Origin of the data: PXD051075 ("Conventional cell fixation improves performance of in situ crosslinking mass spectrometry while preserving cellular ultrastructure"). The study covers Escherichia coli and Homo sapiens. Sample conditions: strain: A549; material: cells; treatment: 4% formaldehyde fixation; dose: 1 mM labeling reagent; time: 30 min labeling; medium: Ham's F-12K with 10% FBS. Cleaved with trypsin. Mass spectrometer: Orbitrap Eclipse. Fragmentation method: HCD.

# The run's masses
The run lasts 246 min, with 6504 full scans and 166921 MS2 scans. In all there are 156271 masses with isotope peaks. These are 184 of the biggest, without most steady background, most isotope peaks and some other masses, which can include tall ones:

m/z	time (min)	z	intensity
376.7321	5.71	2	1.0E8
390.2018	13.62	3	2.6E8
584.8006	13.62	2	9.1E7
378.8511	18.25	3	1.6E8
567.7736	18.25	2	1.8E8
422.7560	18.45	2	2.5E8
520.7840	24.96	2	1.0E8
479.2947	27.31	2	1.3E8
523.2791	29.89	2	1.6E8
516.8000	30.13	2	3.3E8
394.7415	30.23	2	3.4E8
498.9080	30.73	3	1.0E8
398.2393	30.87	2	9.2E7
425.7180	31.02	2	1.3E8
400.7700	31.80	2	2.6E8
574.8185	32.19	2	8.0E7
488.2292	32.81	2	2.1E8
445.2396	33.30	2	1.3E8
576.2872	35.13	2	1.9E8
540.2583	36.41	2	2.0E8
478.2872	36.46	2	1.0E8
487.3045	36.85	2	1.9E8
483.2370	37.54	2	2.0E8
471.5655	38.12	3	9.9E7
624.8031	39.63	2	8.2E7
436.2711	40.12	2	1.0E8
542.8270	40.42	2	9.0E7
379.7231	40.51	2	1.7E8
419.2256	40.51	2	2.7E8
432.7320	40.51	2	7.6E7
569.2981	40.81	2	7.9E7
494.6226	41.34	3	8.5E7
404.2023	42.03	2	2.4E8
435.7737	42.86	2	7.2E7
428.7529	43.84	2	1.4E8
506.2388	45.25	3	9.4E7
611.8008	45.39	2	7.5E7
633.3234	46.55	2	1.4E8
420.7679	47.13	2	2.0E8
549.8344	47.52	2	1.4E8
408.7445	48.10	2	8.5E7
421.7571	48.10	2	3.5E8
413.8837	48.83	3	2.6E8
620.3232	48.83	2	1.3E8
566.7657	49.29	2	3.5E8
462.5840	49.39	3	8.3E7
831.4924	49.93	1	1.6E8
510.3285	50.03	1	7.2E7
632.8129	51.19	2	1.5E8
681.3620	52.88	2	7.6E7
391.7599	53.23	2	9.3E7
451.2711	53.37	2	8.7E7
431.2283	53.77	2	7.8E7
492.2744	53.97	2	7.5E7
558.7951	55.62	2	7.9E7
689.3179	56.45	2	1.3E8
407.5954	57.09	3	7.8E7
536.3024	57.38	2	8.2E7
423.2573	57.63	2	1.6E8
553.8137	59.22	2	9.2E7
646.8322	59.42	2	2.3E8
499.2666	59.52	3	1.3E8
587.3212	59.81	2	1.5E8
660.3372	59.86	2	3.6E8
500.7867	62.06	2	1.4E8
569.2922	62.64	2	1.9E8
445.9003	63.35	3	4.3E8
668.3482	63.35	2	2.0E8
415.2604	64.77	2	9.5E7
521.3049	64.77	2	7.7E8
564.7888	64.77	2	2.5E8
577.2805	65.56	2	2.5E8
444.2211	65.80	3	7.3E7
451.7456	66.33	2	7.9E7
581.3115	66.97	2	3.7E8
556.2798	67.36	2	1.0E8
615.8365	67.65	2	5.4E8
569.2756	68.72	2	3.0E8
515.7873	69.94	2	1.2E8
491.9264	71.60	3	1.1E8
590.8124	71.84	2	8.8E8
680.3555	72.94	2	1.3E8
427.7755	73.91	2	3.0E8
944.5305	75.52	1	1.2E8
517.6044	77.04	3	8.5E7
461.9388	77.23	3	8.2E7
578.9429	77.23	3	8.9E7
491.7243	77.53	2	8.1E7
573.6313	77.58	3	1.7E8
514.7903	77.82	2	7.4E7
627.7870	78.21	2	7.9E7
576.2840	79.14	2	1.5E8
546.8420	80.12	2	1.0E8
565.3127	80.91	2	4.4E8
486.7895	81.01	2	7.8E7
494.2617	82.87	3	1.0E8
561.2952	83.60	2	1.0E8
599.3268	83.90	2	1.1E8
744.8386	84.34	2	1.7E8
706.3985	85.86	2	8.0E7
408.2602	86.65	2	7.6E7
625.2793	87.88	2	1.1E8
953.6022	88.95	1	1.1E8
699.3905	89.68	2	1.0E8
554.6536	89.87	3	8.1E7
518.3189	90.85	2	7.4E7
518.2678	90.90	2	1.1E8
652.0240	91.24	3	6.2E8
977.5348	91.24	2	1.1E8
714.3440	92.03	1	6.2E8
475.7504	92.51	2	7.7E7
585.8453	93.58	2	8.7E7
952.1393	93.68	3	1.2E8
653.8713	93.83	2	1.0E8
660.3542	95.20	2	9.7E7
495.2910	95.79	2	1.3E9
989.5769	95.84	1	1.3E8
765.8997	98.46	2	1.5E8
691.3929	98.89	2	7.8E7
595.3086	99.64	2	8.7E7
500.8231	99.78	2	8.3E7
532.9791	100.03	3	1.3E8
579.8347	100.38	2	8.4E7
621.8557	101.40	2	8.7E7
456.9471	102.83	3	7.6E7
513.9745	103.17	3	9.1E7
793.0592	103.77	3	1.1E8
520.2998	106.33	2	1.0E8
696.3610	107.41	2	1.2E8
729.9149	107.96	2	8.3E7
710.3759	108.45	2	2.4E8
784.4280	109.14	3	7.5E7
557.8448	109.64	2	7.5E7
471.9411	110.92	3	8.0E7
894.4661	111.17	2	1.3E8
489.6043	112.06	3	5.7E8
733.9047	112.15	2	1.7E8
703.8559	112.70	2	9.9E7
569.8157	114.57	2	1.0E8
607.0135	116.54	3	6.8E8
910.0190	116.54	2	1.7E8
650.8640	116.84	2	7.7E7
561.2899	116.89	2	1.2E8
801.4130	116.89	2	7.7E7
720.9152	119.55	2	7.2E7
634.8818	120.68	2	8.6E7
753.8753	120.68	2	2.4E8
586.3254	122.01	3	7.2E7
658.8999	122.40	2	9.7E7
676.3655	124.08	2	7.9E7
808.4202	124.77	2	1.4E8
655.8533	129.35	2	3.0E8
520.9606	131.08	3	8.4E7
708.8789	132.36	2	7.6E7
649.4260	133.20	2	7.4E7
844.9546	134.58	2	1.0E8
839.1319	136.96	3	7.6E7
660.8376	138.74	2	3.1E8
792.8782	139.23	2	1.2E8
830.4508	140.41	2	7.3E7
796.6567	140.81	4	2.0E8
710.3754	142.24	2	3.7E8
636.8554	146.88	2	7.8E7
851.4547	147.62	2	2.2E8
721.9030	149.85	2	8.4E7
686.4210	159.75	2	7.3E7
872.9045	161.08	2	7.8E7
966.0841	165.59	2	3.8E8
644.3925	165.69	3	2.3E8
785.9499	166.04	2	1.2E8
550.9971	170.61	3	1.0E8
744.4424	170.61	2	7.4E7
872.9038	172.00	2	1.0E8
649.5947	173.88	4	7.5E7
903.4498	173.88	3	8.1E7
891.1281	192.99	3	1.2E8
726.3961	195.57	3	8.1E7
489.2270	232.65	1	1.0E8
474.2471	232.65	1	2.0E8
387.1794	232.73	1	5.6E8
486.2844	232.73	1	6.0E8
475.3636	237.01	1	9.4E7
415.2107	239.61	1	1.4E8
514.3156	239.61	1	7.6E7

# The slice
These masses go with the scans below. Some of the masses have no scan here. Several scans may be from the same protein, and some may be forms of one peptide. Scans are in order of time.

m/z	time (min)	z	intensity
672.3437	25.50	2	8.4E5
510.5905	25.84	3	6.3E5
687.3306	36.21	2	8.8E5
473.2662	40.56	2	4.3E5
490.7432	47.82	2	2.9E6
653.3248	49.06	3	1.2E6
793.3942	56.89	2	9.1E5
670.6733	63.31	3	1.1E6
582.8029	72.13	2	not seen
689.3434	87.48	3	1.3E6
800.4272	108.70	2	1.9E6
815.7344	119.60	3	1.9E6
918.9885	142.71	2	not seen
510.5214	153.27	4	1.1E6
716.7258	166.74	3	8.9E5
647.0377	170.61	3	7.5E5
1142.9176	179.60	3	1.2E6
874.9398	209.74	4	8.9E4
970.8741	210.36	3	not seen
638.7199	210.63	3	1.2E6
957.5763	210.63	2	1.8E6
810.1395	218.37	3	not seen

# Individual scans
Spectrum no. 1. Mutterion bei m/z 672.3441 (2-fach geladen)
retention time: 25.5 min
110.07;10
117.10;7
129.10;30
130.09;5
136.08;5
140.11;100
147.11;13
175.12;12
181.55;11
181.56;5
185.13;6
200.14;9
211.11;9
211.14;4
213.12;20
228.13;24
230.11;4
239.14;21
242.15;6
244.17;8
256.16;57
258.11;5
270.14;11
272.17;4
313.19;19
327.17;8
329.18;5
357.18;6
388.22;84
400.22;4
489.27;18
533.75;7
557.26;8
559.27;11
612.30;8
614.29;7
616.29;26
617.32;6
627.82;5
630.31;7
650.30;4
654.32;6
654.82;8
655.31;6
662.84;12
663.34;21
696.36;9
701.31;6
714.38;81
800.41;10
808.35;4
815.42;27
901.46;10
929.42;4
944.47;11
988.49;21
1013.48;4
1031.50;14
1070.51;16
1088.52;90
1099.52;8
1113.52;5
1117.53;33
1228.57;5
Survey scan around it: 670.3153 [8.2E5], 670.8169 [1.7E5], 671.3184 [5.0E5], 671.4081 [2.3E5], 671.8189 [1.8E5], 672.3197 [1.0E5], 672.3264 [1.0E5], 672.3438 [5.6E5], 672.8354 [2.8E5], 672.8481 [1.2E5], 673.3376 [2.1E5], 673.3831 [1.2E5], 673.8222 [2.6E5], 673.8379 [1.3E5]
Putative IDs: {"AK(+56.03)GSETPGATPGSK": "fairly high"}
Protein: Splicing factor 3B subunit 1 (SF3B1, O75533)
Interpreted peaks: 1088.52 y12, 388.22 y4, 714.38 y8, 256.16 b2, 129.10 y1-H2O, 815.42 y9, 239.14 b2-NH3, 663.34 prec-H2O²⁺, 313.19 b3, 489.27 y5, 1070.51 y12-H2O, 1031.50 y11, 147.11 y1, 944.47 y10, 270.14 int(ATP), 696.36 y8-H2O, 612.30 b6-H2O, 327.17 int(TPGA), 630.31 b6, 617.32 y7, 242.15 int(K(+56.03)G), 130.09 y1-NH3, 627.82 y13-H2O²⁺, 329.18 int(K(+56.03)GS), 230.11 int(GAT), 400.22 b4, 1013.48 y11-H2O

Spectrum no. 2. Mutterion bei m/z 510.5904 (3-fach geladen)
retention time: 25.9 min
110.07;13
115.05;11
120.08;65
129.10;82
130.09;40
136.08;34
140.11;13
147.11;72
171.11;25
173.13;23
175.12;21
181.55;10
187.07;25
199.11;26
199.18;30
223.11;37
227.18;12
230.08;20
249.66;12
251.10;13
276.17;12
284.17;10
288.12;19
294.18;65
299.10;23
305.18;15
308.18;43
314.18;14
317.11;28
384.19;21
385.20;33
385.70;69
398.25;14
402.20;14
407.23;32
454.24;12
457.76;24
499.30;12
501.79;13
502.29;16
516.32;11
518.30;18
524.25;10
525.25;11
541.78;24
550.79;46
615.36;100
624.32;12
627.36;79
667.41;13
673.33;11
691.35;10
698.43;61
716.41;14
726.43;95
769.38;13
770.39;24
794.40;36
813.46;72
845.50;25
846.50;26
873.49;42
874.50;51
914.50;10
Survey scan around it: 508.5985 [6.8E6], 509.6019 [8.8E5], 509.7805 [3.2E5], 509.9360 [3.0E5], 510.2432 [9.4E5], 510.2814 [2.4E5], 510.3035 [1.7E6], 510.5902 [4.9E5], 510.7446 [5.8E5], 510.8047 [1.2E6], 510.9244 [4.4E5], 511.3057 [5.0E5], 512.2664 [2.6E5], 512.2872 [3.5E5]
Putative IDs: {"GGDSIGETPTPGASKR": "high"}
Protein: Splicing factor 3B subunit 1 (SF3B1, O75533)
Interpreted peaks: 615.36 y6, 813.46 y8, 550.79 y11²⁺, 308.18 y6²⁺, 407.23 y8²⁺, 317.11 b4, 457.76 y9²⁺, 541.78 y11-H2O²⁺, 299.10 b4-H2O, 175.12 y1, 230.08 b3, 288.12 int(GET), 518.30 y5, 716.41 y7, 115.05 b2, 914.50 y9
Looks chimeric with: RLQTQVFK (2+), giving 147.11 y1, 294.18 y2, 398.25 b3, 499.30 b4, 627.36 b5, 726.43 b6, 873.49 b7

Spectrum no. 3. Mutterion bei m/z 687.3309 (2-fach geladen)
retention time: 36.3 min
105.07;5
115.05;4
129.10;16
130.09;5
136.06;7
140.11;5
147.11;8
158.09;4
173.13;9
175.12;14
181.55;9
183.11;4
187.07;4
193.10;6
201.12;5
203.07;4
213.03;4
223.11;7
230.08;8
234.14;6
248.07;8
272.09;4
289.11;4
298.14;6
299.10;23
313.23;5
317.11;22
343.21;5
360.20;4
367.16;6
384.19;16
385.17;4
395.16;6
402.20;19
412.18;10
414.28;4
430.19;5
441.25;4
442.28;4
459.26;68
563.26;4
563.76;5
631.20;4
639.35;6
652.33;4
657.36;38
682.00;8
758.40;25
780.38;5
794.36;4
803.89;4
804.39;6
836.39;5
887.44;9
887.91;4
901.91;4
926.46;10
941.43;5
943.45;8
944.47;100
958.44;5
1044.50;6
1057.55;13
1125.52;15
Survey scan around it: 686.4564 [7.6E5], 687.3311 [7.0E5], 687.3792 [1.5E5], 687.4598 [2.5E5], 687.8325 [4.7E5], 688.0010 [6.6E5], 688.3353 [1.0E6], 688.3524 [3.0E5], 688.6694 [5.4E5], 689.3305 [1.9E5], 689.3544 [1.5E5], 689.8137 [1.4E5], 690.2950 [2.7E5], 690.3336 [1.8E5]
Against scan 2, this peptide measures about 156.10 Da lighter. Recurring here: that scan's b2, b3 and b4. Shifted by that mass: that scan's y6 to 459.26 (y5 here), y8 to 657.36 (y7 here), y9 to 758.40 (y8 here).
Putative IDs: {"GGDSIGETPTPGASK": "high"}
Protein: Splicing factor 3B subunit 1 (SF3B1, O75533)
Interpreted peaks: 944.47 y10, 459.26 y5, 657.36 y7, 758.40 y8, 299.10 b4-H2O, 317.11 b4, 402.20 a5, 129.10 y1-H2O, 1057.55 y11, 926.46 y10-H2O, 412.18 b5-H2O, 173.13 int(SI-CO), 887.44 y9, 230.08 b3, 147.11 y1, 234.14 y2, 639.35 y7-H2O, 430.19 b5, 201.12 int(SI), 130.09 y1-NH3, 441.25 y5-H2O, 289.11 a4, 187.07 int(GE), 385.17 int(GETP), 183.11 int(SI-H2O), 203.07 int(DS), 115.05 b2

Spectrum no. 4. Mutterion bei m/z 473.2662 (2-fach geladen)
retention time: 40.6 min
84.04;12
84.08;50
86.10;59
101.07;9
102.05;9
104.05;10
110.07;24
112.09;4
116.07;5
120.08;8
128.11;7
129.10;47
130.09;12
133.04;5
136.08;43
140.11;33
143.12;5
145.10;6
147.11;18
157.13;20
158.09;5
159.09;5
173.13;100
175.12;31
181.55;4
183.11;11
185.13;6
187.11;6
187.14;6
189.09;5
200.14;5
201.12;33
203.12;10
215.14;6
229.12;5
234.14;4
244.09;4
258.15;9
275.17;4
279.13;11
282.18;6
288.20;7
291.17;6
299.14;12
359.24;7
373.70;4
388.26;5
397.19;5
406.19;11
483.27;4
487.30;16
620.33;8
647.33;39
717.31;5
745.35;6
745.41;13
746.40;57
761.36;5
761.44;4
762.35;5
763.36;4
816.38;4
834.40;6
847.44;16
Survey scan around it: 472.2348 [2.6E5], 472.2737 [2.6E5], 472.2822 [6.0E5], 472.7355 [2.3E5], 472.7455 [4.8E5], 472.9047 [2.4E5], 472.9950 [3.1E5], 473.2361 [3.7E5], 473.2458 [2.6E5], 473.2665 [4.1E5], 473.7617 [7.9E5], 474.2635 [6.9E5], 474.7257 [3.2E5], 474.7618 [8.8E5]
Putative IDs: {"TVDIEGK(+56.03)K": "very low", "AKVC(+57.02)LQAR": "very low"}
Protein: Ras-related protein Rab-13 (RAB13, P51153), if the peptide is right
Interpreted peaks under the best match: 173.13 a2, 86.10 imm. L/I, 84.08 imm. K-NH3, 129.10 y1-H2O, 201.12 b2, 147.11 y1, 745.41 y6, 84.04 imm. E-H2O, 130.09 y1-NH3, 183.11 b2-H2O, 102.05 imm. E, 388.26 y3

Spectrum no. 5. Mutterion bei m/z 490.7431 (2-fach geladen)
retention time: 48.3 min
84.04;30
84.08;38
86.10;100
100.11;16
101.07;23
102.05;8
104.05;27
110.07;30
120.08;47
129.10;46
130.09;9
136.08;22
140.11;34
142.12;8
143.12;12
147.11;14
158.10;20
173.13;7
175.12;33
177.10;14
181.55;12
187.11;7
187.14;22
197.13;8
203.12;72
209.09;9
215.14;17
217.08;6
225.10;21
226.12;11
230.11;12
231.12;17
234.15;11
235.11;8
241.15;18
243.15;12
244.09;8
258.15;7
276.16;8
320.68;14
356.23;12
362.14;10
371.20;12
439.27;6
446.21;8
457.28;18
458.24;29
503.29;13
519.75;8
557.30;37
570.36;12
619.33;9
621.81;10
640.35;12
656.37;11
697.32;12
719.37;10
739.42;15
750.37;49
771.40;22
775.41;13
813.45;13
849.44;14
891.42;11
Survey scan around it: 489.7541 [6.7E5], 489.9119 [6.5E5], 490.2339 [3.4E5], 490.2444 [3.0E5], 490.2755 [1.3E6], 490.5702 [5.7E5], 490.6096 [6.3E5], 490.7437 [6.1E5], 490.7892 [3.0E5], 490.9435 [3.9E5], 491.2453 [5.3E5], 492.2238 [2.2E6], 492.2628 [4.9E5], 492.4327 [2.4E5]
Putative IDs: {"MVMETIEK": "high"}
Protein: Splicing factor 3B subunit 1 (SF3B1, O75533)
Interpreted peaks: 86.10 imm. L/I, 203.12 a2, 750.37 y6, 129.10 y1-H2O, 84.08 imm. K-NH3, 84.04 imm. E-H2O, 104.05 imm. M, 231.12 b2, 849.44 y7, 147.11 y1, 362.14 int(MET), 619.33 y5, 130.09 y1-NH3, 102.05 imm. E, 276.16 y2, 258.15 y2-H2O
Looks chimeric with: NKITLQDVVSHSK (3+), giving 234.15 y2, 243.15 b2, 356.23 b3, 371.20 y3, 457.28 b4, 458.24 y4, 557.30 y5, 570.36 b5, 656.37 y6, 771.40 y7, 813.45 b7

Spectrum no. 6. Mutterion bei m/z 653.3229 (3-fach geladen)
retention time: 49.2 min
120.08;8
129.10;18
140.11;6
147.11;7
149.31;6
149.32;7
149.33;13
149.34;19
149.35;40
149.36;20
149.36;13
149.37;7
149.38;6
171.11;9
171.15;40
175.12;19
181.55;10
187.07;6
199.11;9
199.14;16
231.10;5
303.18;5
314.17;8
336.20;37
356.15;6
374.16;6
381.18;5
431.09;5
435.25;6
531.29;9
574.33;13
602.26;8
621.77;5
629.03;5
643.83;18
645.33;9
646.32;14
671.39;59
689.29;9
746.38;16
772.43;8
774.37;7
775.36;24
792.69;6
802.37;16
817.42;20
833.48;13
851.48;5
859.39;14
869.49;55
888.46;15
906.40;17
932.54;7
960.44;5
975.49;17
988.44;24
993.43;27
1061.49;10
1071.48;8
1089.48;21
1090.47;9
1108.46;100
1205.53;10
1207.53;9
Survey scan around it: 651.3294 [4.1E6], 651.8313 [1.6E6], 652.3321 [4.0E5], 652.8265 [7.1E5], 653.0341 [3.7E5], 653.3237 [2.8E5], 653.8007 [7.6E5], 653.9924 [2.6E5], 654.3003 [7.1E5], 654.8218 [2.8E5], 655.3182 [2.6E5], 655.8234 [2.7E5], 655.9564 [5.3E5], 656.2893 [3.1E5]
Putative IDs: {"TDRGGDSIGETPTPGASK(+56.03)R": "fairly high"}
Protein: Splicing factor 3B subunit 1 (SF3B1, O75533)
Interpreted peaks: 671.39 y6, 869.49 y8, 336.20 y6²⁺, 988.44 b10, 1089.48 b11, 175.12 y1, 802.37 b8, 859.39 b9, 574.33 y5, 1061.49 a11, 689.29 b7, 1071.48 b11-H2O, 772.43 y7, 602.26 b6, 774.37 a8, 435.25 y8²⁺, 851.48 y8-H2O, 960.44 a10

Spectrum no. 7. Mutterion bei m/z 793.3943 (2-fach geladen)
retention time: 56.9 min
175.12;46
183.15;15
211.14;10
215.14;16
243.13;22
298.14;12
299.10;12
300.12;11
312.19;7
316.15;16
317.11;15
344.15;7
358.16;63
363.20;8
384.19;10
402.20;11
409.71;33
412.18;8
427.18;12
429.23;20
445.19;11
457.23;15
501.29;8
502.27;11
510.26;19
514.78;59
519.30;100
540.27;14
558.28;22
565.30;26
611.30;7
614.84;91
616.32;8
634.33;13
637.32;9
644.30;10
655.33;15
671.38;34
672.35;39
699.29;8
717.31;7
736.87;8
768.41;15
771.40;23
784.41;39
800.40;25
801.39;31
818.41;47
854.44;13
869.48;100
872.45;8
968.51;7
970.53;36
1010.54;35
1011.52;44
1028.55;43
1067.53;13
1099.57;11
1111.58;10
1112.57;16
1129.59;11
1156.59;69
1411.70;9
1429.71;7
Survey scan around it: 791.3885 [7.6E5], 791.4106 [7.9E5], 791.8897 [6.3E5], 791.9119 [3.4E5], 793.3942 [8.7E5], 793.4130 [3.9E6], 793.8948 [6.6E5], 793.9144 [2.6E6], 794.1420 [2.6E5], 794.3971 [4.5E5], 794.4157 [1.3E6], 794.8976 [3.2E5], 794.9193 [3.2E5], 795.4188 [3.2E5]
Putative IDs: {"GGDSIGETPTPGASK(+56.03)R": "low"}
Protein: Splicing factor 3B subunit 1 (SF3B1, O75533), if the peptide is right
Interpreted peaks: 869.48 y8, 1156.59 y11, 175.12 y1, 970.53 y9, 671.38 y6, 316.15 int(DSI), 317.11 b4, 299.10 b4-H2O, 298.14 int(DSI-H2O), 1099.57 y10, 412.18 b5-H2O, 699.29 b8-H2O, 717.31 b8

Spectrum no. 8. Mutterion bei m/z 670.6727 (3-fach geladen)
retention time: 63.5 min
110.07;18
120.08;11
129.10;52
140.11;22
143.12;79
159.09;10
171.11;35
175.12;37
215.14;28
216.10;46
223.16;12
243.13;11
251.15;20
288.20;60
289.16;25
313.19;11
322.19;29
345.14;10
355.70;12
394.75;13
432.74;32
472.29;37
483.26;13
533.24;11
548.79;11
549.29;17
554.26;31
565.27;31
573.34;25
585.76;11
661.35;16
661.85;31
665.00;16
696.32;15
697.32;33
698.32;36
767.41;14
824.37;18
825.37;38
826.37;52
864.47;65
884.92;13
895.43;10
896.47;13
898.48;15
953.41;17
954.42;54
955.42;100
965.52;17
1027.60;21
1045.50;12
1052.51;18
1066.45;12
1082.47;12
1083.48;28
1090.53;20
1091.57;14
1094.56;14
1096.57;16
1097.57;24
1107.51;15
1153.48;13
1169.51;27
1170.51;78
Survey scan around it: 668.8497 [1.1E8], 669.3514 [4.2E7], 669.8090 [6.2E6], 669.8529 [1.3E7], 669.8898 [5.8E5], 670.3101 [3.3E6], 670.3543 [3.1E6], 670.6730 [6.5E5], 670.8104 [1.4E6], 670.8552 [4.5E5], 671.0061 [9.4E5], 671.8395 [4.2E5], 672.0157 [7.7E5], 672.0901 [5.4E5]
Putative IDs: {"KLSSWDQAETPGHTPSLR": "high"}
Protein: Splicing factor 3B subunit 1 (SF3B1, O75533)
Interpreted peaks: 864.47 y8, 288.20 y2, 175.12 y1, 472.29 y4, 432.74 y8²⁺, 573.34 y5, 110.07 imm. H, 965.52 y9, 665.00 prec-NH3³⁺, 767.41 y7, 1094.56 y10, 483.26 y9²⁺, 884.92 y16²⁺, 355.70 y6²⁺, 1045.50 b9, 159.09 imm. W
Looks chimeric with: GISQEQMNEFR (2+), giving 171.11 b2, 322.19 y2, 565.27 y4, 696.32 y5, 824.37 y6, 953.41 y7

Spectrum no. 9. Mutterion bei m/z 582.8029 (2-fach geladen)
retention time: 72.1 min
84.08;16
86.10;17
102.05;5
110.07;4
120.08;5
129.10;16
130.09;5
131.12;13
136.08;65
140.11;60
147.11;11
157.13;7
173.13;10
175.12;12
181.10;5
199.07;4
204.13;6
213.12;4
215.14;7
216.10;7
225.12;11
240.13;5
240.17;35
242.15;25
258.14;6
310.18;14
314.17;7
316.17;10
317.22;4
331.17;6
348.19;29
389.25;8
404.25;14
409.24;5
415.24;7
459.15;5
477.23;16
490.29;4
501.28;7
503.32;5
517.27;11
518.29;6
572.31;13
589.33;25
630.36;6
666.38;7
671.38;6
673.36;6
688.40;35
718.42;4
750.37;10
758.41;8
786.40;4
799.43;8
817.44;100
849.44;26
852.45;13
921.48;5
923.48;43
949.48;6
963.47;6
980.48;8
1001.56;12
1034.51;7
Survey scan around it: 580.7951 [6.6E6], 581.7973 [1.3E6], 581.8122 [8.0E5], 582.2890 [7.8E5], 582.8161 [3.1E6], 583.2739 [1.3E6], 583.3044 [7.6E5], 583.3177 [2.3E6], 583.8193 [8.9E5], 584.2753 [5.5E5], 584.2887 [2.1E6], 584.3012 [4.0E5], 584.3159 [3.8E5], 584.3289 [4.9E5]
Putative IDs: {"K(+56.03)MVMETIEK": "low"}
Protein: Splicing factor 3B subunit 1 (SF3B1, O75533), if the peptide is right
Interpreted peaks: 849.44 y7, 86.10 imm. L/I, 129.10 y1-H2O, 84.08 imm. K-NH3, 147.11 y1, 750.37 y6, 316.17 b2, 980.48 y8, 415.24 b3, 157.13 a1, 258.14 y2-H2O, 130.09 y1-NH3, 102.05 imm. E, 490.29 y4

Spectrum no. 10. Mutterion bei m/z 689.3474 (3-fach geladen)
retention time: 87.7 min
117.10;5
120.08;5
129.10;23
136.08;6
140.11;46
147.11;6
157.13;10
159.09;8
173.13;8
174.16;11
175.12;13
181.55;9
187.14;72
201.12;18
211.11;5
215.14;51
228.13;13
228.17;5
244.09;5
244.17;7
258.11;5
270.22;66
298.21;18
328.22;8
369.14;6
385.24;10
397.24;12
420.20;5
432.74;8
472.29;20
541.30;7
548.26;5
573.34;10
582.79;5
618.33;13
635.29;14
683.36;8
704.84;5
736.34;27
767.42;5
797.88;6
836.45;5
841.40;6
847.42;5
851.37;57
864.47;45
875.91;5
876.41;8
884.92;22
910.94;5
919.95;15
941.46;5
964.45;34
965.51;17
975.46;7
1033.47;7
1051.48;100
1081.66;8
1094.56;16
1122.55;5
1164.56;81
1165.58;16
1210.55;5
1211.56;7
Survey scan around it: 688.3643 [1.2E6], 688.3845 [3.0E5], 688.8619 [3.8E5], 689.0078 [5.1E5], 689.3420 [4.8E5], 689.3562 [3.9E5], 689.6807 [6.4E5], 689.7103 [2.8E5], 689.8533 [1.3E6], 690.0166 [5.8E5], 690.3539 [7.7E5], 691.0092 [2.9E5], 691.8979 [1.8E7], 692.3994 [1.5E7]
Against scan 8, this peptide measures about 56.02 Da heavier. The peaks in common include scan 8's y4, y5, y7, y8, y8²⁺, y9, y10 and y16²⁺.
Putative IDs: {"K(+56.03)LSSWDQAETPGHTPSLR": "fairly high"}
Protein: Splicing factor 3B subunit 1 (SF3B1, O75533)
Interpreted peaks: 270.22 a2, 864.47 y8, 884.92 y16²⁺, 472.29 y4, 298.21 b2, 965.51 y9, 1165.58 y11, 1094.56 y10, 228.13 y4-NH3²⁺, 175.12 y1, 157.13 a1, 385.24 b3, 573.34 y5, 159.09 imm. W, 876.41 y16-H2O²⁺ isotope, 432.74 y8²⁺, 841.40 y15²⁺, 797.88 b14²⁺, 767.42 y7, 875.91 y16-H2O²⁺, 704.84 y13²⁺, 941.46 y17²⁺

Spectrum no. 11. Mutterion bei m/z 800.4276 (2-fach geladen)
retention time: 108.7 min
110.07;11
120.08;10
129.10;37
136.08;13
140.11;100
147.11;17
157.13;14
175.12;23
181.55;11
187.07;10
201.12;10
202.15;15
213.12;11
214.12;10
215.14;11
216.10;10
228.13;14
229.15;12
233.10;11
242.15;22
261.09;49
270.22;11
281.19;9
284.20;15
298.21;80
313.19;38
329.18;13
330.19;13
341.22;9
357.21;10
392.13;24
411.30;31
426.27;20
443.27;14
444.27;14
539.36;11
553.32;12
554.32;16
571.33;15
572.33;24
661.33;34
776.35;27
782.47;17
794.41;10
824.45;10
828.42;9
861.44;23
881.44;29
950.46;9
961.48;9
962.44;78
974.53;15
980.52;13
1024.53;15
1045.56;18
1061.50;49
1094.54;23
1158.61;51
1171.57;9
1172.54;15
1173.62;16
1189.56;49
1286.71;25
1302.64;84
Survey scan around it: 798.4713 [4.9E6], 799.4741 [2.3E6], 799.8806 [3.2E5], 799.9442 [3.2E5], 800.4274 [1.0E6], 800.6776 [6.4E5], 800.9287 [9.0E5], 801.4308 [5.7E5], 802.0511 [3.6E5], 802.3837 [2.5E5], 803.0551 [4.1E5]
Putative IDs: {"IK(+56.03)LQVWDTAGQER": "fairly high"}
Protein: Ras-related protein Rab-13 (RAB13, P51153)
Interpreted peaks: 1302.64 y11, 298.21 b2, 962.44 y8, 1189.56 y10, 1061.50 y9, 661.33 y6, 411.30 b3, 776.35 y7, 175.12 y1, 426.27 int(K(+56.03)LQ), 1172.54 y10-NH3, 539.36 b4, 270.22 a2, 341.22 int(LQV), 281.19 b2-NH3

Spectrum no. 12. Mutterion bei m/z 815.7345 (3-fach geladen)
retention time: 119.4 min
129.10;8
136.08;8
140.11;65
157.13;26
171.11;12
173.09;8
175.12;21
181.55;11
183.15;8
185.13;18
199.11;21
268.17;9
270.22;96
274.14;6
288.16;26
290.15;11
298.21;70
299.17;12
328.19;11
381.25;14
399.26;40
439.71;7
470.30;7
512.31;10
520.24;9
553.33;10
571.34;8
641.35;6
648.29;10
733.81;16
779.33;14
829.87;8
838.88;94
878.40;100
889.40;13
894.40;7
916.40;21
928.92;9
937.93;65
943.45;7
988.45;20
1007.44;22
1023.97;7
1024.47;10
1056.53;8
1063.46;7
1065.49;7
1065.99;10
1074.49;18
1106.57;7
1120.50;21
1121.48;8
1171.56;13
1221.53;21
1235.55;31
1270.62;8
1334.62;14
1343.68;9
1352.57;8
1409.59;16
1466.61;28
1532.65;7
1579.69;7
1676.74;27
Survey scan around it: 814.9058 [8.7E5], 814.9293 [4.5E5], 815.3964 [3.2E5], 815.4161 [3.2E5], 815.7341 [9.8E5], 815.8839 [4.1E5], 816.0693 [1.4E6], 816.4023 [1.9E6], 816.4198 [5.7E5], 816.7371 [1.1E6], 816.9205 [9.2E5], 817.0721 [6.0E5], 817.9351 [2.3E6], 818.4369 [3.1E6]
Putative IDs: {"K(+56.03)LTATPTPLGGMTGFHMQTEDR": "fairly high"}
Protein: Splicing factor 3B subunit 1 (SF3B1, O75533)
Interpreted peaks: 270.22 a2, 838.88 y15²⁺, 298.21 b2, 937.93 y17²⁺, 399.26 b3, 1466.61 y13, 1676.74 y15, 157.13 a1, 1221.53 y10, 916.40 y7, 199.11 int(TP), 175.12 y1, 988.45 y18²⁺, 1074.49 y20²⁺, 1409.59 y12, 733.81 y13²⁺, 779.33 y6, 381.25 b3-H2O, 889.40 y16²⁺, 171.11 int(LG), 290.15 y2, 648.29 y5, 1024.47 y19²⁺ isotope, 553.33 b5-H2O, 1065.99 y20-NH3²⁺, 268.17 int(PLG), 928.92 y17-H2O²⁺, 520.24 y4, 173.09 int(TA), 571.34 b5, 1352.57 y11, 829.87 y15-H2O²⁺, 1023.97 y19²⁺, 470.30 b4, 1065.49 y20-H2O²⁺, 1063.46 y8, 1579.69 y14, 274.14 int(TAT)

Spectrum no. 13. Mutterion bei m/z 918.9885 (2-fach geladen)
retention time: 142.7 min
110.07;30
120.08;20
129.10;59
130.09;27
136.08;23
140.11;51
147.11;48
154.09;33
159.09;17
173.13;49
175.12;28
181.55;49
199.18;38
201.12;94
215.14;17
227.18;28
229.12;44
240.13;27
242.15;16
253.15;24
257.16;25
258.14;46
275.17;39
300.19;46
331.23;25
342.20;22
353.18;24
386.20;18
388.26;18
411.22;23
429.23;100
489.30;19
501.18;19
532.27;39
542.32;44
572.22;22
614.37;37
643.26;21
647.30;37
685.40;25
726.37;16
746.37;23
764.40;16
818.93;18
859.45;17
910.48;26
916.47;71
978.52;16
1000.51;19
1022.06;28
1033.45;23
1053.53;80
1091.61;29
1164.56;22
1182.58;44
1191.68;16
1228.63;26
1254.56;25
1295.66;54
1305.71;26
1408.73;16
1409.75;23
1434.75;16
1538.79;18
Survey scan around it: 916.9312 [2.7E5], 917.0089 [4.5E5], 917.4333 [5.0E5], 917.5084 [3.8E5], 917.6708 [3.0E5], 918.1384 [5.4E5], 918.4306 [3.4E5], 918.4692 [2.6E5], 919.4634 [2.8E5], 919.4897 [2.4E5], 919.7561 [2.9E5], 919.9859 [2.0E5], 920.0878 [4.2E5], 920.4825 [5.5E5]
Putative IDs: {"SLVEIIEHGLVDEQQK": "high"}
Protein: Splicing factor 3B subunit 1 (SF3B1, O75533)
Interpreted peaks: 429.23 b4, 201.12 b2, 1053.53 y9, 916.47 y8, 129.10 y1-H2O, 1295.66 y11, 173.13 a2, 147.11 y1, 300.19 b3, 258.14 y2-NH3, 542.32 b5, 1182.58 y10, 229.12 int(VE), 532.27 y4, 275.17 y2, 647.30 y5, 110.07 imm. H, 1091.61 b10, 130.09 y1-NH3, 910.48 prec-NH3²⁺, 1305.71 b12, 257.16 y2-H2O, 411.22 b4-H2O, 746.37 y6, 1164.56 y10-H2O, 342.20 int(LVE), 386.20 y3-NH3, 818.93 y14²⁺, 859.45 y7, 1434.75 b13, 978.52 b9
Looks chimeric with: LLEDGEDFNLGDALDSSNSM(+15.99)QTIQK (3+), giving 227.18 b2, 388.26 y3, 489.30 y4, 764.40 y6, 1033.45 b9, 1254.56 y11

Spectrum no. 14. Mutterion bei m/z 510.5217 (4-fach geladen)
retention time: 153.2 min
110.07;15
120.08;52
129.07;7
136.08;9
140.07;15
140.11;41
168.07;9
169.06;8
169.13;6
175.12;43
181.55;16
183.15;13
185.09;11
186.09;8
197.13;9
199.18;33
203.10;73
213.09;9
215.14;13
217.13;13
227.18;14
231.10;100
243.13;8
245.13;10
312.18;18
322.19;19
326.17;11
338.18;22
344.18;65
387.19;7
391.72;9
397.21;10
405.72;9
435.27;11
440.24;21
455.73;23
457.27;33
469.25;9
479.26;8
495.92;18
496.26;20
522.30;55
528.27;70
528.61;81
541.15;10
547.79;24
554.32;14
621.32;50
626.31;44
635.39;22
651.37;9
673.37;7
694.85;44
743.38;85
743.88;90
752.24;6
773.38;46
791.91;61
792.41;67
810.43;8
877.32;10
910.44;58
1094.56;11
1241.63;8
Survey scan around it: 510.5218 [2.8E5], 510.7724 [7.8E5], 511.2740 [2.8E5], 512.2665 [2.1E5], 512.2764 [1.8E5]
Putative IDs: {"TEILPPFFK(+56.03)HFWQHR": "fairly high"}
Protein: Splicing factor 3B subunit 1 (SF3B1, O75533)
Interpreted peaks: 231.10 b2, 743.88 y10²⁺ isotope, 743.38 y10²⁺, 528.61 y11³⁺ isotope, 203.10 a2, 528.27 y11³⁺, 792.41 y11²⁺ isotope, 344.18 b3, 791.91 y11²⁺, 910.44 y6, 120.08 imm. F, 621.32 y8²⁺, 773.38 y5, 694.85 y9²⁺, 626.31 y4, 175.12 y1, 457.27 b4, 199.18 int(IL-CO), 547.79 y7²⁺, 455.73 y6²⁺, 440.24 y3, 496.26 y10³⁺ isotope, 322.19 int(K(+56.03)H), 312.18 y2, 495.92 y10³⁺, 110.07 imm. H, 227.18 int(IL), 554.32 b5, 217.13 int(PF-CO), 215.14 int(EI-CO), 326.17 b3-H2O, 1094.56 y7, 245.13 int(PF), 469.25 int(FK(+56.03)H), 651.37 b6, 213.09 b2-H2O, 243.13 int(EI), 479.26 int(FFK(+56.03)), 810.43 int(PPFFK(+56.03)H), 1241.63 y8, 387.19 y5²⁺, 673.37 int(PPFFK(+56.03))

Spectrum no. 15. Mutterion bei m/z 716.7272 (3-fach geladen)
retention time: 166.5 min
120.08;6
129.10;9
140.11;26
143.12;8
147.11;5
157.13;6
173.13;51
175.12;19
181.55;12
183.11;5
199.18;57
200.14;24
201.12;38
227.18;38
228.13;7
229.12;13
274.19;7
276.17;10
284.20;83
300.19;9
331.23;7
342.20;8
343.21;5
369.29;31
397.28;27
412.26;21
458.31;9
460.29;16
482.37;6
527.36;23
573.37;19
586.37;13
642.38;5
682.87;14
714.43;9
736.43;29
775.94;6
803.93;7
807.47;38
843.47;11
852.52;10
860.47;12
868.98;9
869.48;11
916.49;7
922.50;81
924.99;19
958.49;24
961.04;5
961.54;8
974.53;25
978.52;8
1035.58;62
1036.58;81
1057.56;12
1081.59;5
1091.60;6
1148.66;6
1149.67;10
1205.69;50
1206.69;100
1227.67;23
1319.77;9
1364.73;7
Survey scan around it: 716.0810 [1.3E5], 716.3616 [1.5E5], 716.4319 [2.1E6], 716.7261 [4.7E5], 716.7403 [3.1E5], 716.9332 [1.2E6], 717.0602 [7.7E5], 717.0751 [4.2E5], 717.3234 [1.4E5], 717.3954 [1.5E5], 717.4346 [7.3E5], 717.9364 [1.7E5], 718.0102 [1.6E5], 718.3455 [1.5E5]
Compared with scan 13, the neutral mass is about 311.20 Da heavier. Recurring here: that scan's b2, b3, b9 and b10. Moved by the same mass: that scan's y1 to 458.31 (y3 here), y2 to 586.37 (y4 here), y4 to 843.47 (y6 here), y5 to 958.49 (y7 here), y6 to 1057.56 (y8 here).
Putative IDs: {"SLVEIIEHGLVDEQQK(+56.03)VR": "fairly high"}
Protein: Splicing factor 3B subunit 1 (SF3B1, O75533)
Interpreted peaks: 173.13 a2, 201.12 b2, 974.53 y16²⁺, 958.49 y7, 1227.67 y10, 412.26 int(QK(+56.03)V), 175.12 y1, 924.99 y15²⁺, 682.87 y11²⁺, 586.37 y4, 860.47 y14²⁺, 1057.56 y8, 843.47 y6, 458.31 y3, 300.19 b3, 714.43 y5, 978.52 b9, 342.20 int(LVE), 916.49 y15-NH3²⁺, 1364.73 y11, 803.93 y13²⁺, 274.19 y2, 1091.60 b10, 183.11 b2-H2O

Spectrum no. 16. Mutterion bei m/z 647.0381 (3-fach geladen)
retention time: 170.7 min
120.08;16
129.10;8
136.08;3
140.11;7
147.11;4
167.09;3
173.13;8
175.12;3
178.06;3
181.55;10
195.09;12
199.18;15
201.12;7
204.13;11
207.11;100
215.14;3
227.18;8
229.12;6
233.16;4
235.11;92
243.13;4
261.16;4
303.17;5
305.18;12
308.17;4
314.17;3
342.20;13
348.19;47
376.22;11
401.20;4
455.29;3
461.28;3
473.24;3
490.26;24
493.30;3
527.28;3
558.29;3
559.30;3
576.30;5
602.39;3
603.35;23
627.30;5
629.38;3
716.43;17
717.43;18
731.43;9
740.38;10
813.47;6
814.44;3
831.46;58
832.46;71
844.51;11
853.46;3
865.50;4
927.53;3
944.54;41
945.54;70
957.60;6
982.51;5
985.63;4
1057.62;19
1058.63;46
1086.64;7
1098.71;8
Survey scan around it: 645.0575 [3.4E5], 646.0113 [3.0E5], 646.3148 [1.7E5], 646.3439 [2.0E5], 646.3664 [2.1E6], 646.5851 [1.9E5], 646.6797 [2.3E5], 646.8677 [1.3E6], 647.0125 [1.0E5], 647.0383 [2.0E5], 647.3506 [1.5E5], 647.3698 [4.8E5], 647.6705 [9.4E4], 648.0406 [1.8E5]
Putative IDs: {"K(+56.03)ESPELLELIEDLKVK": "low"}
Protein: Something about silencing protein 10 (UTP3, Q9NQZ2), if the peptide is right
Interpreted peaks: 844.51 y7, 740.38 b6, 731.43 y6, 129.10 y1-H2O, 1086.64 y9, 957.60 y8, 813.47 y14²⁺, 982.51 b8, 627.30 b5, 147.11 y1, 401.20 b3, 853.46 b7, 602.39 y5, 314.17 b2

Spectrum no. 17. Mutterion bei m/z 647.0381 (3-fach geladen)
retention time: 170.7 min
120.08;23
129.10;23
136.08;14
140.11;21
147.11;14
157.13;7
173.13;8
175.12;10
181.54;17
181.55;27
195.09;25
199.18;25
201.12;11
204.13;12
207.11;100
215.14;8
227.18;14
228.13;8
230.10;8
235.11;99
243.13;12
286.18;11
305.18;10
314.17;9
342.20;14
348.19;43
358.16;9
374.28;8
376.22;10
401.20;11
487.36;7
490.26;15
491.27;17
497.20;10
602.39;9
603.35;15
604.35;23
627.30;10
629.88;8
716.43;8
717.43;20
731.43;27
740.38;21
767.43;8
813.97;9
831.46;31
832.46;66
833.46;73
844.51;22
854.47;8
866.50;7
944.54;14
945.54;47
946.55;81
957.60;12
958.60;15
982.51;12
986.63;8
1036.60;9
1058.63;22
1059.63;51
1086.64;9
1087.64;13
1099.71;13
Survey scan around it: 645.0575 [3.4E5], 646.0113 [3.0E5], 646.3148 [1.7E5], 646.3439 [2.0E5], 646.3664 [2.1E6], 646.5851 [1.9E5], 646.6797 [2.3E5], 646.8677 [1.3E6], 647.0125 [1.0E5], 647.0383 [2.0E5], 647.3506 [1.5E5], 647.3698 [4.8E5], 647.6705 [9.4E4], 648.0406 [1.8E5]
Putative IDs: {"K(+56.03)ESPELLELIEDLKVK": "very low"}
Protein: Something about silencing protein 10 (UTP3, Q9NQZ2), if the peptide is right
Interpreted peaks: 731.43 y6, 129.10 y1-H2O, 844.51 y7, 740.38 b6, 958.60 y8 isotope, 147.11 y1, 982.51 b8, 957.60 y8, 286.18 a2, 401.20 b3, 627.30 b5, 1086.64 y9, 602.39 y5, 314.17 b2, 374.28 y3, 157.13 a1, 487.36 y4

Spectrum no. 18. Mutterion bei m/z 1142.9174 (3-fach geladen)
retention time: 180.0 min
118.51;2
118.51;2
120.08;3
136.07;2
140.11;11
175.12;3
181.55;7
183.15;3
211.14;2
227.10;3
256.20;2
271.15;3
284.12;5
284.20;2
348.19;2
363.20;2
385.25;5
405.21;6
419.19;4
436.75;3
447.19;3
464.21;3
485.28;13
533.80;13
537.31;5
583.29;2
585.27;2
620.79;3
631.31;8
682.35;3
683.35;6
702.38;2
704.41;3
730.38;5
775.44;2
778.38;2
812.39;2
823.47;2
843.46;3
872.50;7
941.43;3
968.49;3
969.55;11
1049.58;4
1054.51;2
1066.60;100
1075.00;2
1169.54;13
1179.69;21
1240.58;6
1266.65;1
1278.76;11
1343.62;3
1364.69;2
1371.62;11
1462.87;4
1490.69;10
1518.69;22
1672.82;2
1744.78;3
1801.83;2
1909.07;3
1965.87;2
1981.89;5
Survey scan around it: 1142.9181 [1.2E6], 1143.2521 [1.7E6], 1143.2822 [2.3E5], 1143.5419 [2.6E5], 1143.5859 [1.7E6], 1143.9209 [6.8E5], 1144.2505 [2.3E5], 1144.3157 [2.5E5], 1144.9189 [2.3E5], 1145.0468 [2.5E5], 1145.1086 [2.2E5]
Putative IDs: {"NRPLSDEELDAMFPEGYK(+56.03)VLPPPAGYVPIR": "fairly high"}
Protein: Splicing factor 3B subunit 1 (SF3B1, O75533)
Interpreted peaks: 1066.60 y10, 1518.69 b13, 1179.69 y11, 485.28 y9²⁺, 1169.54 b10, 533.80 y10²⁺, 1278.76 y12, 1371.62 b12, 969.55 y9, 1490.69 a13, 631.31 int(PEGYK(+56.03)), 872.50 y8, 1240.58 b11, 405.21 int(GYK(+56.03)), 683.35 b6, 385.25 y3, 284.12 int(PEG), 730.38 int(PEGYK(+56.03)V), 1462.87 y13, 1049.58 y10-NH3, 175.12 y1, 941.43 b8, 1343.62 a12, 227.10 int(PE), 447.19 int(PEGY), 1744.78 b15, 271.15 b2, 436.75 y8²⁺, 120.08 imm. F, 183.15 int(PL-CO), 704.41 y6, 1909.07 y17, 620.79 b11²⁺, 256.20 int(K(+56.03)V-CO), 211.14 int(PL), 775.44 y7, 136.07 imm. Y, 1054.51 b9, 348.19 int(YK(+56.03)), 363.20 int(PPPA), 284.20 int(K(+56.03)V), 585.27 b10²⁺, 812.39 b7, 583.29 int(PPPAGY), 1075.00 b18²⁺

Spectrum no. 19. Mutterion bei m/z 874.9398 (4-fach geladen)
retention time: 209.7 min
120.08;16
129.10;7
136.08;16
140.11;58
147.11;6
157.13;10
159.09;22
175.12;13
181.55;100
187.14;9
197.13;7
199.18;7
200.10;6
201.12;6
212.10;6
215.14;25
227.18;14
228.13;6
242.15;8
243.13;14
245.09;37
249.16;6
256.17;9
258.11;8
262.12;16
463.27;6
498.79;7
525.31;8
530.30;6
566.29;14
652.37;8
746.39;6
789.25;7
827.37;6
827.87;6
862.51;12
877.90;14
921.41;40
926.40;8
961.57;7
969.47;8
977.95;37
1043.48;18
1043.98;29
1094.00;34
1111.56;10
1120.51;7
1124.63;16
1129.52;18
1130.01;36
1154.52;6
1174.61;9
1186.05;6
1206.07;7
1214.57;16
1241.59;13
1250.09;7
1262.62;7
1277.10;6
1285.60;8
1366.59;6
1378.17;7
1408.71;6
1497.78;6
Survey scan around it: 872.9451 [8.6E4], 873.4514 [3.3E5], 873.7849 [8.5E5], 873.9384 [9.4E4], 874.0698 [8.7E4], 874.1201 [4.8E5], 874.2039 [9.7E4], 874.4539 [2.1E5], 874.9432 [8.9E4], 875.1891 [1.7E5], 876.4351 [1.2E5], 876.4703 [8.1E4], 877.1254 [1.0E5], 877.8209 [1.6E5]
Putative IDs: {"EIISNLAK(+56.03)AAGLATMISTMRPDIDNMDEYVR as its M+2 isotope": "fairly high"}
Protein: Splicing factor 3B subunit 1 (SF3B1, O75533)
Interpreted peaks: 921.41 y15²⁺, 977.95 y16²⁺, 1130.01 y19²⁺ isotope, 1094.00 y18²⁺, 1043.98 y17²⁺ isotope, 215.14 a2, 1043.48 y17²⁺, 1129.52 y19²⁺, 1124.63 b11, 1214.57 y21²⁺, 136.08 imm. Y, 227.18 int(II), 243.13 b2, 877.90 y14²⁺, 566.29 y4, 175.12 y1, 256.17 int(AK(+56.03)), 652.37 b6-H2O, 926.40 y7, 1285.60 y23²⁺, 525.31 b10-H2O²⁺, 242.15 int(AGL), 1206.07 y21-NH3²⁺, 498.79 b9²⁺, 1120.51 y19-H2O²⁺, 1250.09 y22²⁺, 199.18 int(II-CO), 827.87 y13²⁺ isotope, 1366.59 y11, 201.12 int(IS), 1277.10 y23-NH3²⁺, 1154.52 y9, 463.27 b8²⁺, 228.13 int(NL), 1186.05 y20²⁺, 200.10 int(AAG), 827.37 y13²⁺

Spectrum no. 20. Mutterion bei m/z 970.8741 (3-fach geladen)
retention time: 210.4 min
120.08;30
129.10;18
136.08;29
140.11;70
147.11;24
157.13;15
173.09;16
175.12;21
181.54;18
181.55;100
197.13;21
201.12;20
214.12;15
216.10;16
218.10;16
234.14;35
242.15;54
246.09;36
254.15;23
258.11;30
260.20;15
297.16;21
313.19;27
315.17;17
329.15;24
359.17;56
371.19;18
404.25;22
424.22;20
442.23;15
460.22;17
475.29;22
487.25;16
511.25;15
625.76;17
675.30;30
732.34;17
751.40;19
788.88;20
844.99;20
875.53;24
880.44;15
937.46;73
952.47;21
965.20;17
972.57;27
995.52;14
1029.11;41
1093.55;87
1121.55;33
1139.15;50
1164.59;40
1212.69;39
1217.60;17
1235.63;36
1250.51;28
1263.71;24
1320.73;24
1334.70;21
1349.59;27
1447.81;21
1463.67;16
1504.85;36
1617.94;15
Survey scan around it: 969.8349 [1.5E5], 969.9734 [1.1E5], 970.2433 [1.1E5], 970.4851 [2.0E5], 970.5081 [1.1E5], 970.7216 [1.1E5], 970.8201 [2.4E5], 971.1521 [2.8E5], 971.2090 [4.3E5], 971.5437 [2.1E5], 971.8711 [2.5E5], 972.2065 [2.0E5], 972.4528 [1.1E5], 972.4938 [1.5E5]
Putative IDs: {"ATVNTFGYIAK(+56.03)AIGPHDVLATLLNNLK": "low"}
Protein: Splicing factor 3B subunit 1 (SF3B1, O75533), if the peptide is right
Interpreted peaks: 242.15 int(AIG), 1139.15 y21²⁺, 1029.11 y19²⁺, 1212.69 y22²⁺, 1504.85 y14, 120.08 imm. F, 136.08 imm. Y, 972.57 y18²⁺, 147.11 y1, 254.15 b3-H2O, 297.16 int(TVN-H2O), 844.99 y16²⁺, 129.10 y1-H2O, 315.17 int(TVN), 965.20 prec-NH3³⁺, 173.09 b2, 487.25 b5, 260.20 y2, 1617.94 y15

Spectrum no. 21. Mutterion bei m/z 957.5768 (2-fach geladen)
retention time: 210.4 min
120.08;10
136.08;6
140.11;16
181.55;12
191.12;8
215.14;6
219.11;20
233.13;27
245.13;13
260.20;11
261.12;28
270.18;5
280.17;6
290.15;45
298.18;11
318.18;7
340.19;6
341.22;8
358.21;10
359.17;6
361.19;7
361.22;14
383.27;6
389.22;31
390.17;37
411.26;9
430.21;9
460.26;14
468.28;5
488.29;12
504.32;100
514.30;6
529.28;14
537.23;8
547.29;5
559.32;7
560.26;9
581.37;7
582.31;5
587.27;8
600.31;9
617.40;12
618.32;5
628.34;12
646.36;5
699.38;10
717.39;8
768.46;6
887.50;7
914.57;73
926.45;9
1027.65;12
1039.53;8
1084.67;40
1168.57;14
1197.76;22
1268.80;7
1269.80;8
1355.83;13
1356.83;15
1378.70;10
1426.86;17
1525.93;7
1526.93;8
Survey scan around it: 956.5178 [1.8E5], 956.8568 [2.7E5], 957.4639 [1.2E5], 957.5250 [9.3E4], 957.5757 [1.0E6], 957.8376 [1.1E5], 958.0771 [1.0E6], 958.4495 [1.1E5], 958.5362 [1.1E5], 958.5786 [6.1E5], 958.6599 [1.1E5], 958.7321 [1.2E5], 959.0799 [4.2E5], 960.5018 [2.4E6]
Putative IDs: {"AFAVVASALGIPSLLPFLK": "high"}
Protein: Splicing factor 3B subunit 1 (SF3B1, O75533)
Interpreted peaks: 504.32 y4, 914.57 y8, 290.15 b3, 1084.67 y10, 389.22 b4, 1197.76 y11, 219.11 b2, 1426.86 y14, 1356.83 y13 isotope, 361.22 a4, 245.13 int(PF), 1355.83 y13, 617.40 y5, 1027.65 y9, 628.34 b7-H2O, 488.29 b5, 298.18 int(IPS), 260.20 y2, 120.08 imm. F, 699.38 b8-H2O, 358.21 int(LPF), 411.26 int(IPSL), 191.12 a2, 1526.93 y15 isotope, 717.39 b8, 341.22 int(AVVA), 1269.80 y12 isotope, 559.32 b6, 887.50 b10, 1525.93 y15, 1268.80 y12, 318.18 int(FAV), 280.17 int(IPS-H2O), 270.18 int(AVV), 646.36 b7

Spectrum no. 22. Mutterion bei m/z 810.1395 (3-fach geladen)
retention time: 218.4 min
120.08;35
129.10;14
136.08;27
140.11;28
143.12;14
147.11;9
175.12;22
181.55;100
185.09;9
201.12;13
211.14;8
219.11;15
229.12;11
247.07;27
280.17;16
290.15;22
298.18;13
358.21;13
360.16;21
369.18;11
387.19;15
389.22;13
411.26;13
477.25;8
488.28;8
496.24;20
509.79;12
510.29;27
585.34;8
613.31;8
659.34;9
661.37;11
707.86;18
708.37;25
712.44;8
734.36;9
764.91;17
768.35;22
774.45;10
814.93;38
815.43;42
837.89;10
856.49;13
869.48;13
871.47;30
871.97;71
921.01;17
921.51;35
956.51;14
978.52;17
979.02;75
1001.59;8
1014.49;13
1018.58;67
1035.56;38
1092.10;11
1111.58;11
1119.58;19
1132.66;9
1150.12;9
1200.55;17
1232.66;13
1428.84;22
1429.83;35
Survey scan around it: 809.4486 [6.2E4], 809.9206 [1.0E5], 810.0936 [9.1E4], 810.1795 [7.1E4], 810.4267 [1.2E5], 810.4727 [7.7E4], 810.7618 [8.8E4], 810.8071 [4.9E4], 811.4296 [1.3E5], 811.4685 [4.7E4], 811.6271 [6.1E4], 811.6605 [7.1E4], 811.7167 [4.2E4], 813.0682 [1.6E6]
Against scan 21, this peptide measures about 514.26 Da heavier. The peaks in common include that scan's b2, b3, b4 and b5. Moved by the same mass: that scan's y2 to 774.45 (y6 here), y4 to 1018.58 (y8 here), y8 to 1428.84 (y12 here).
Putative IDs: {"AFAVVASALGIPSLLPFLK(+56.03)AVC(+57.02)K": "fairly high"}
Protein: Splicing factor 3B subunit 1 (SF3B1, O75533)
Interpreted peaks: 1018.58 y8, 921.51 y7, 120.08 imm. F, 1428.84 y12, 290.15 b3, 280.17 int(IPS-H2O), 219.11 b2, 129.10 y1-H2O, 298.18 int(IPS), 869.48 b10-H2O, 411.26 int(IPSL), 358.21 int(LPF), 389.22 b4, 509.79 y8²⁺, 661.37 y5, 774.45 y6, 147.11 y1, 488.28 b5, 712.44 int(PFLK(+56.03)AV), 477.25 y4

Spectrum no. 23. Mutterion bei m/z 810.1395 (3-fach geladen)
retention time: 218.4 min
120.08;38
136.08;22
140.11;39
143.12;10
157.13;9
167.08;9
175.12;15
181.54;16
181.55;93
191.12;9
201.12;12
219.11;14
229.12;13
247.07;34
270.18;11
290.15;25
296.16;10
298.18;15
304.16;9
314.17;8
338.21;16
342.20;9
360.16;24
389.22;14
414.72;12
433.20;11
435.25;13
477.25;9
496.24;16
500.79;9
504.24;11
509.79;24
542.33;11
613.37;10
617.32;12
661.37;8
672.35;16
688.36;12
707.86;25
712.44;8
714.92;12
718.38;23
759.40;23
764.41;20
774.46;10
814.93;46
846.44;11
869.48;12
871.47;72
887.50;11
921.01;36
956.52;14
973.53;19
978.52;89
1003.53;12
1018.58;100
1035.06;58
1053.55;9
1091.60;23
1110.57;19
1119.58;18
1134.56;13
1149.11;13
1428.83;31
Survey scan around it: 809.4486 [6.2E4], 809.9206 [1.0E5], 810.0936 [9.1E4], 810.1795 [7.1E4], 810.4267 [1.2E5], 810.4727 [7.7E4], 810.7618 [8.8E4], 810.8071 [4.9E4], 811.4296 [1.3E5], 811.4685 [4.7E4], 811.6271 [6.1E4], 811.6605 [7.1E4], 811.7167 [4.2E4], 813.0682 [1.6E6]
Putative IDs: {"AFAVVASALGIPSLLPFLK(+56.03)AVC(+57.02)K": "very low", "AFAVVASALGIPSLLPFLKAVC(+57.02)K(+56.03)": "very low"}
Protein: Splicing factor 3B subunit 1 (SF3B1, O75533), if the peptide is right
Interpreted peaks under the best match: 1018.58 y8, 120.08 imm. F, 1428.83 y12, 290.15 b3, 509.79 y8²⁺, 298.18 int(IPS), 219.11 b2, 389.22 b4, 714.92 y12²⁺, 869.48 b10-H2O, 542.33 int(PFLK(+56.03)), 887.50 b10, 270.18 int(AVV), 774.46 y6, 613.37 int(PFLK(+56.03)A), 477.25 y4, 191.12 a2, 661.37 y5, 712.44 int(PFLK(+56.03)AV)

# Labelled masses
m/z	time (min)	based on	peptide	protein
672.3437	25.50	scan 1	AK(+56.03)GSETPGATPGSK	SF3B1
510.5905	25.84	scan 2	GGDSIGETPTPGASKR	SF3B1
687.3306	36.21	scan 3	GGDSIGETPTPGASK	SF3B1
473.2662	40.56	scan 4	TVDIEGK(+56.03)K (only a guess)	RAB13, if the peptide is right
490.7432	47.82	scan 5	MVMETIEK	SF3B1
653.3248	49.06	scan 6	TDRGGDSIGETPTPGASK(+56.03)R	SF3B1
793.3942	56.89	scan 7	GGDSIGETPTPGASK(+56.03)R (only a guess)	SF3B1, if the peptide is right
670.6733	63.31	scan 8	KLSSWDQAETPGHTPSLR	SF3B1
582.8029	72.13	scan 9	K(+56.03)MVMETIEK (only a guess)	SF3B1, if the peptide is right
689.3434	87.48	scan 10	K(+56.03)LSSWDQAETPGHTPSLR	SF3B1
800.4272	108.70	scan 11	IK(+56.03)LQVWDTAGQER	RAB13
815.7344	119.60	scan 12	K(+56.03)LTATPTPLGGMTGFHMQTEDR	SF3B1
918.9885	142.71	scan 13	SLVEIIEHGLVDEQQK	SF3B1
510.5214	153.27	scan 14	TEILPPFFK(+56.03)HFWQHR	SF3B1
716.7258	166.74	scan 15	SLVEIIEHGLVDEQQK(+56.03)VR	SF3B1
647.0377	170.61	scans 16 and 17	K(+56.03)ESPELLELIEDLKVK (only a guess)	UTP3, if the peptide is right
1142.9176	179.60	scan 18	NRPLSDEELDAMFPEGYK(+56.03)VLPPPAGYVPIR	SF3B1
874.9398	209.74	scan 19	EIISNLAK(+56.03)AAGLATMISTMRPDIDNMDEYVR as its M+2 isotope	SF3B1
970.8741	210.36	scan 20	ATVNTFGYIAK(+56.03)AIGPHDVLATLLNNLK (only a guess)	SF3B1, if the peptide is right
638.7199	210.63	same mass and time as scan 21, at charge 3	AFAVVASALGIPSLLPFLK	SF3B1
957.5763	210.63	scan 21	AFAVVASALGIPSLLPFLK	SF3B1
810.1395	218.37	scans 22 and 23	AFAVVASALGIPSLLPFLK(+56.03)AVC(+57.02)K	SF3B1

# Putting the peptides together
- Scans 1, 2, 3, 5, 6, 8, 10, 12, 13, 14, 15, 18, 19, 21 and 22: 14 peptides of Splicing factor 3B subunit 1 (SF3B1, O75533). These scans cover residues 214-231, 239-252, 316-334, 396-425, 430-451, 595-625, 631-653, 685-702, 808-822 and 867-874 of its 1304 residues. Scans 7, 9, 20 and 23 may belong here too.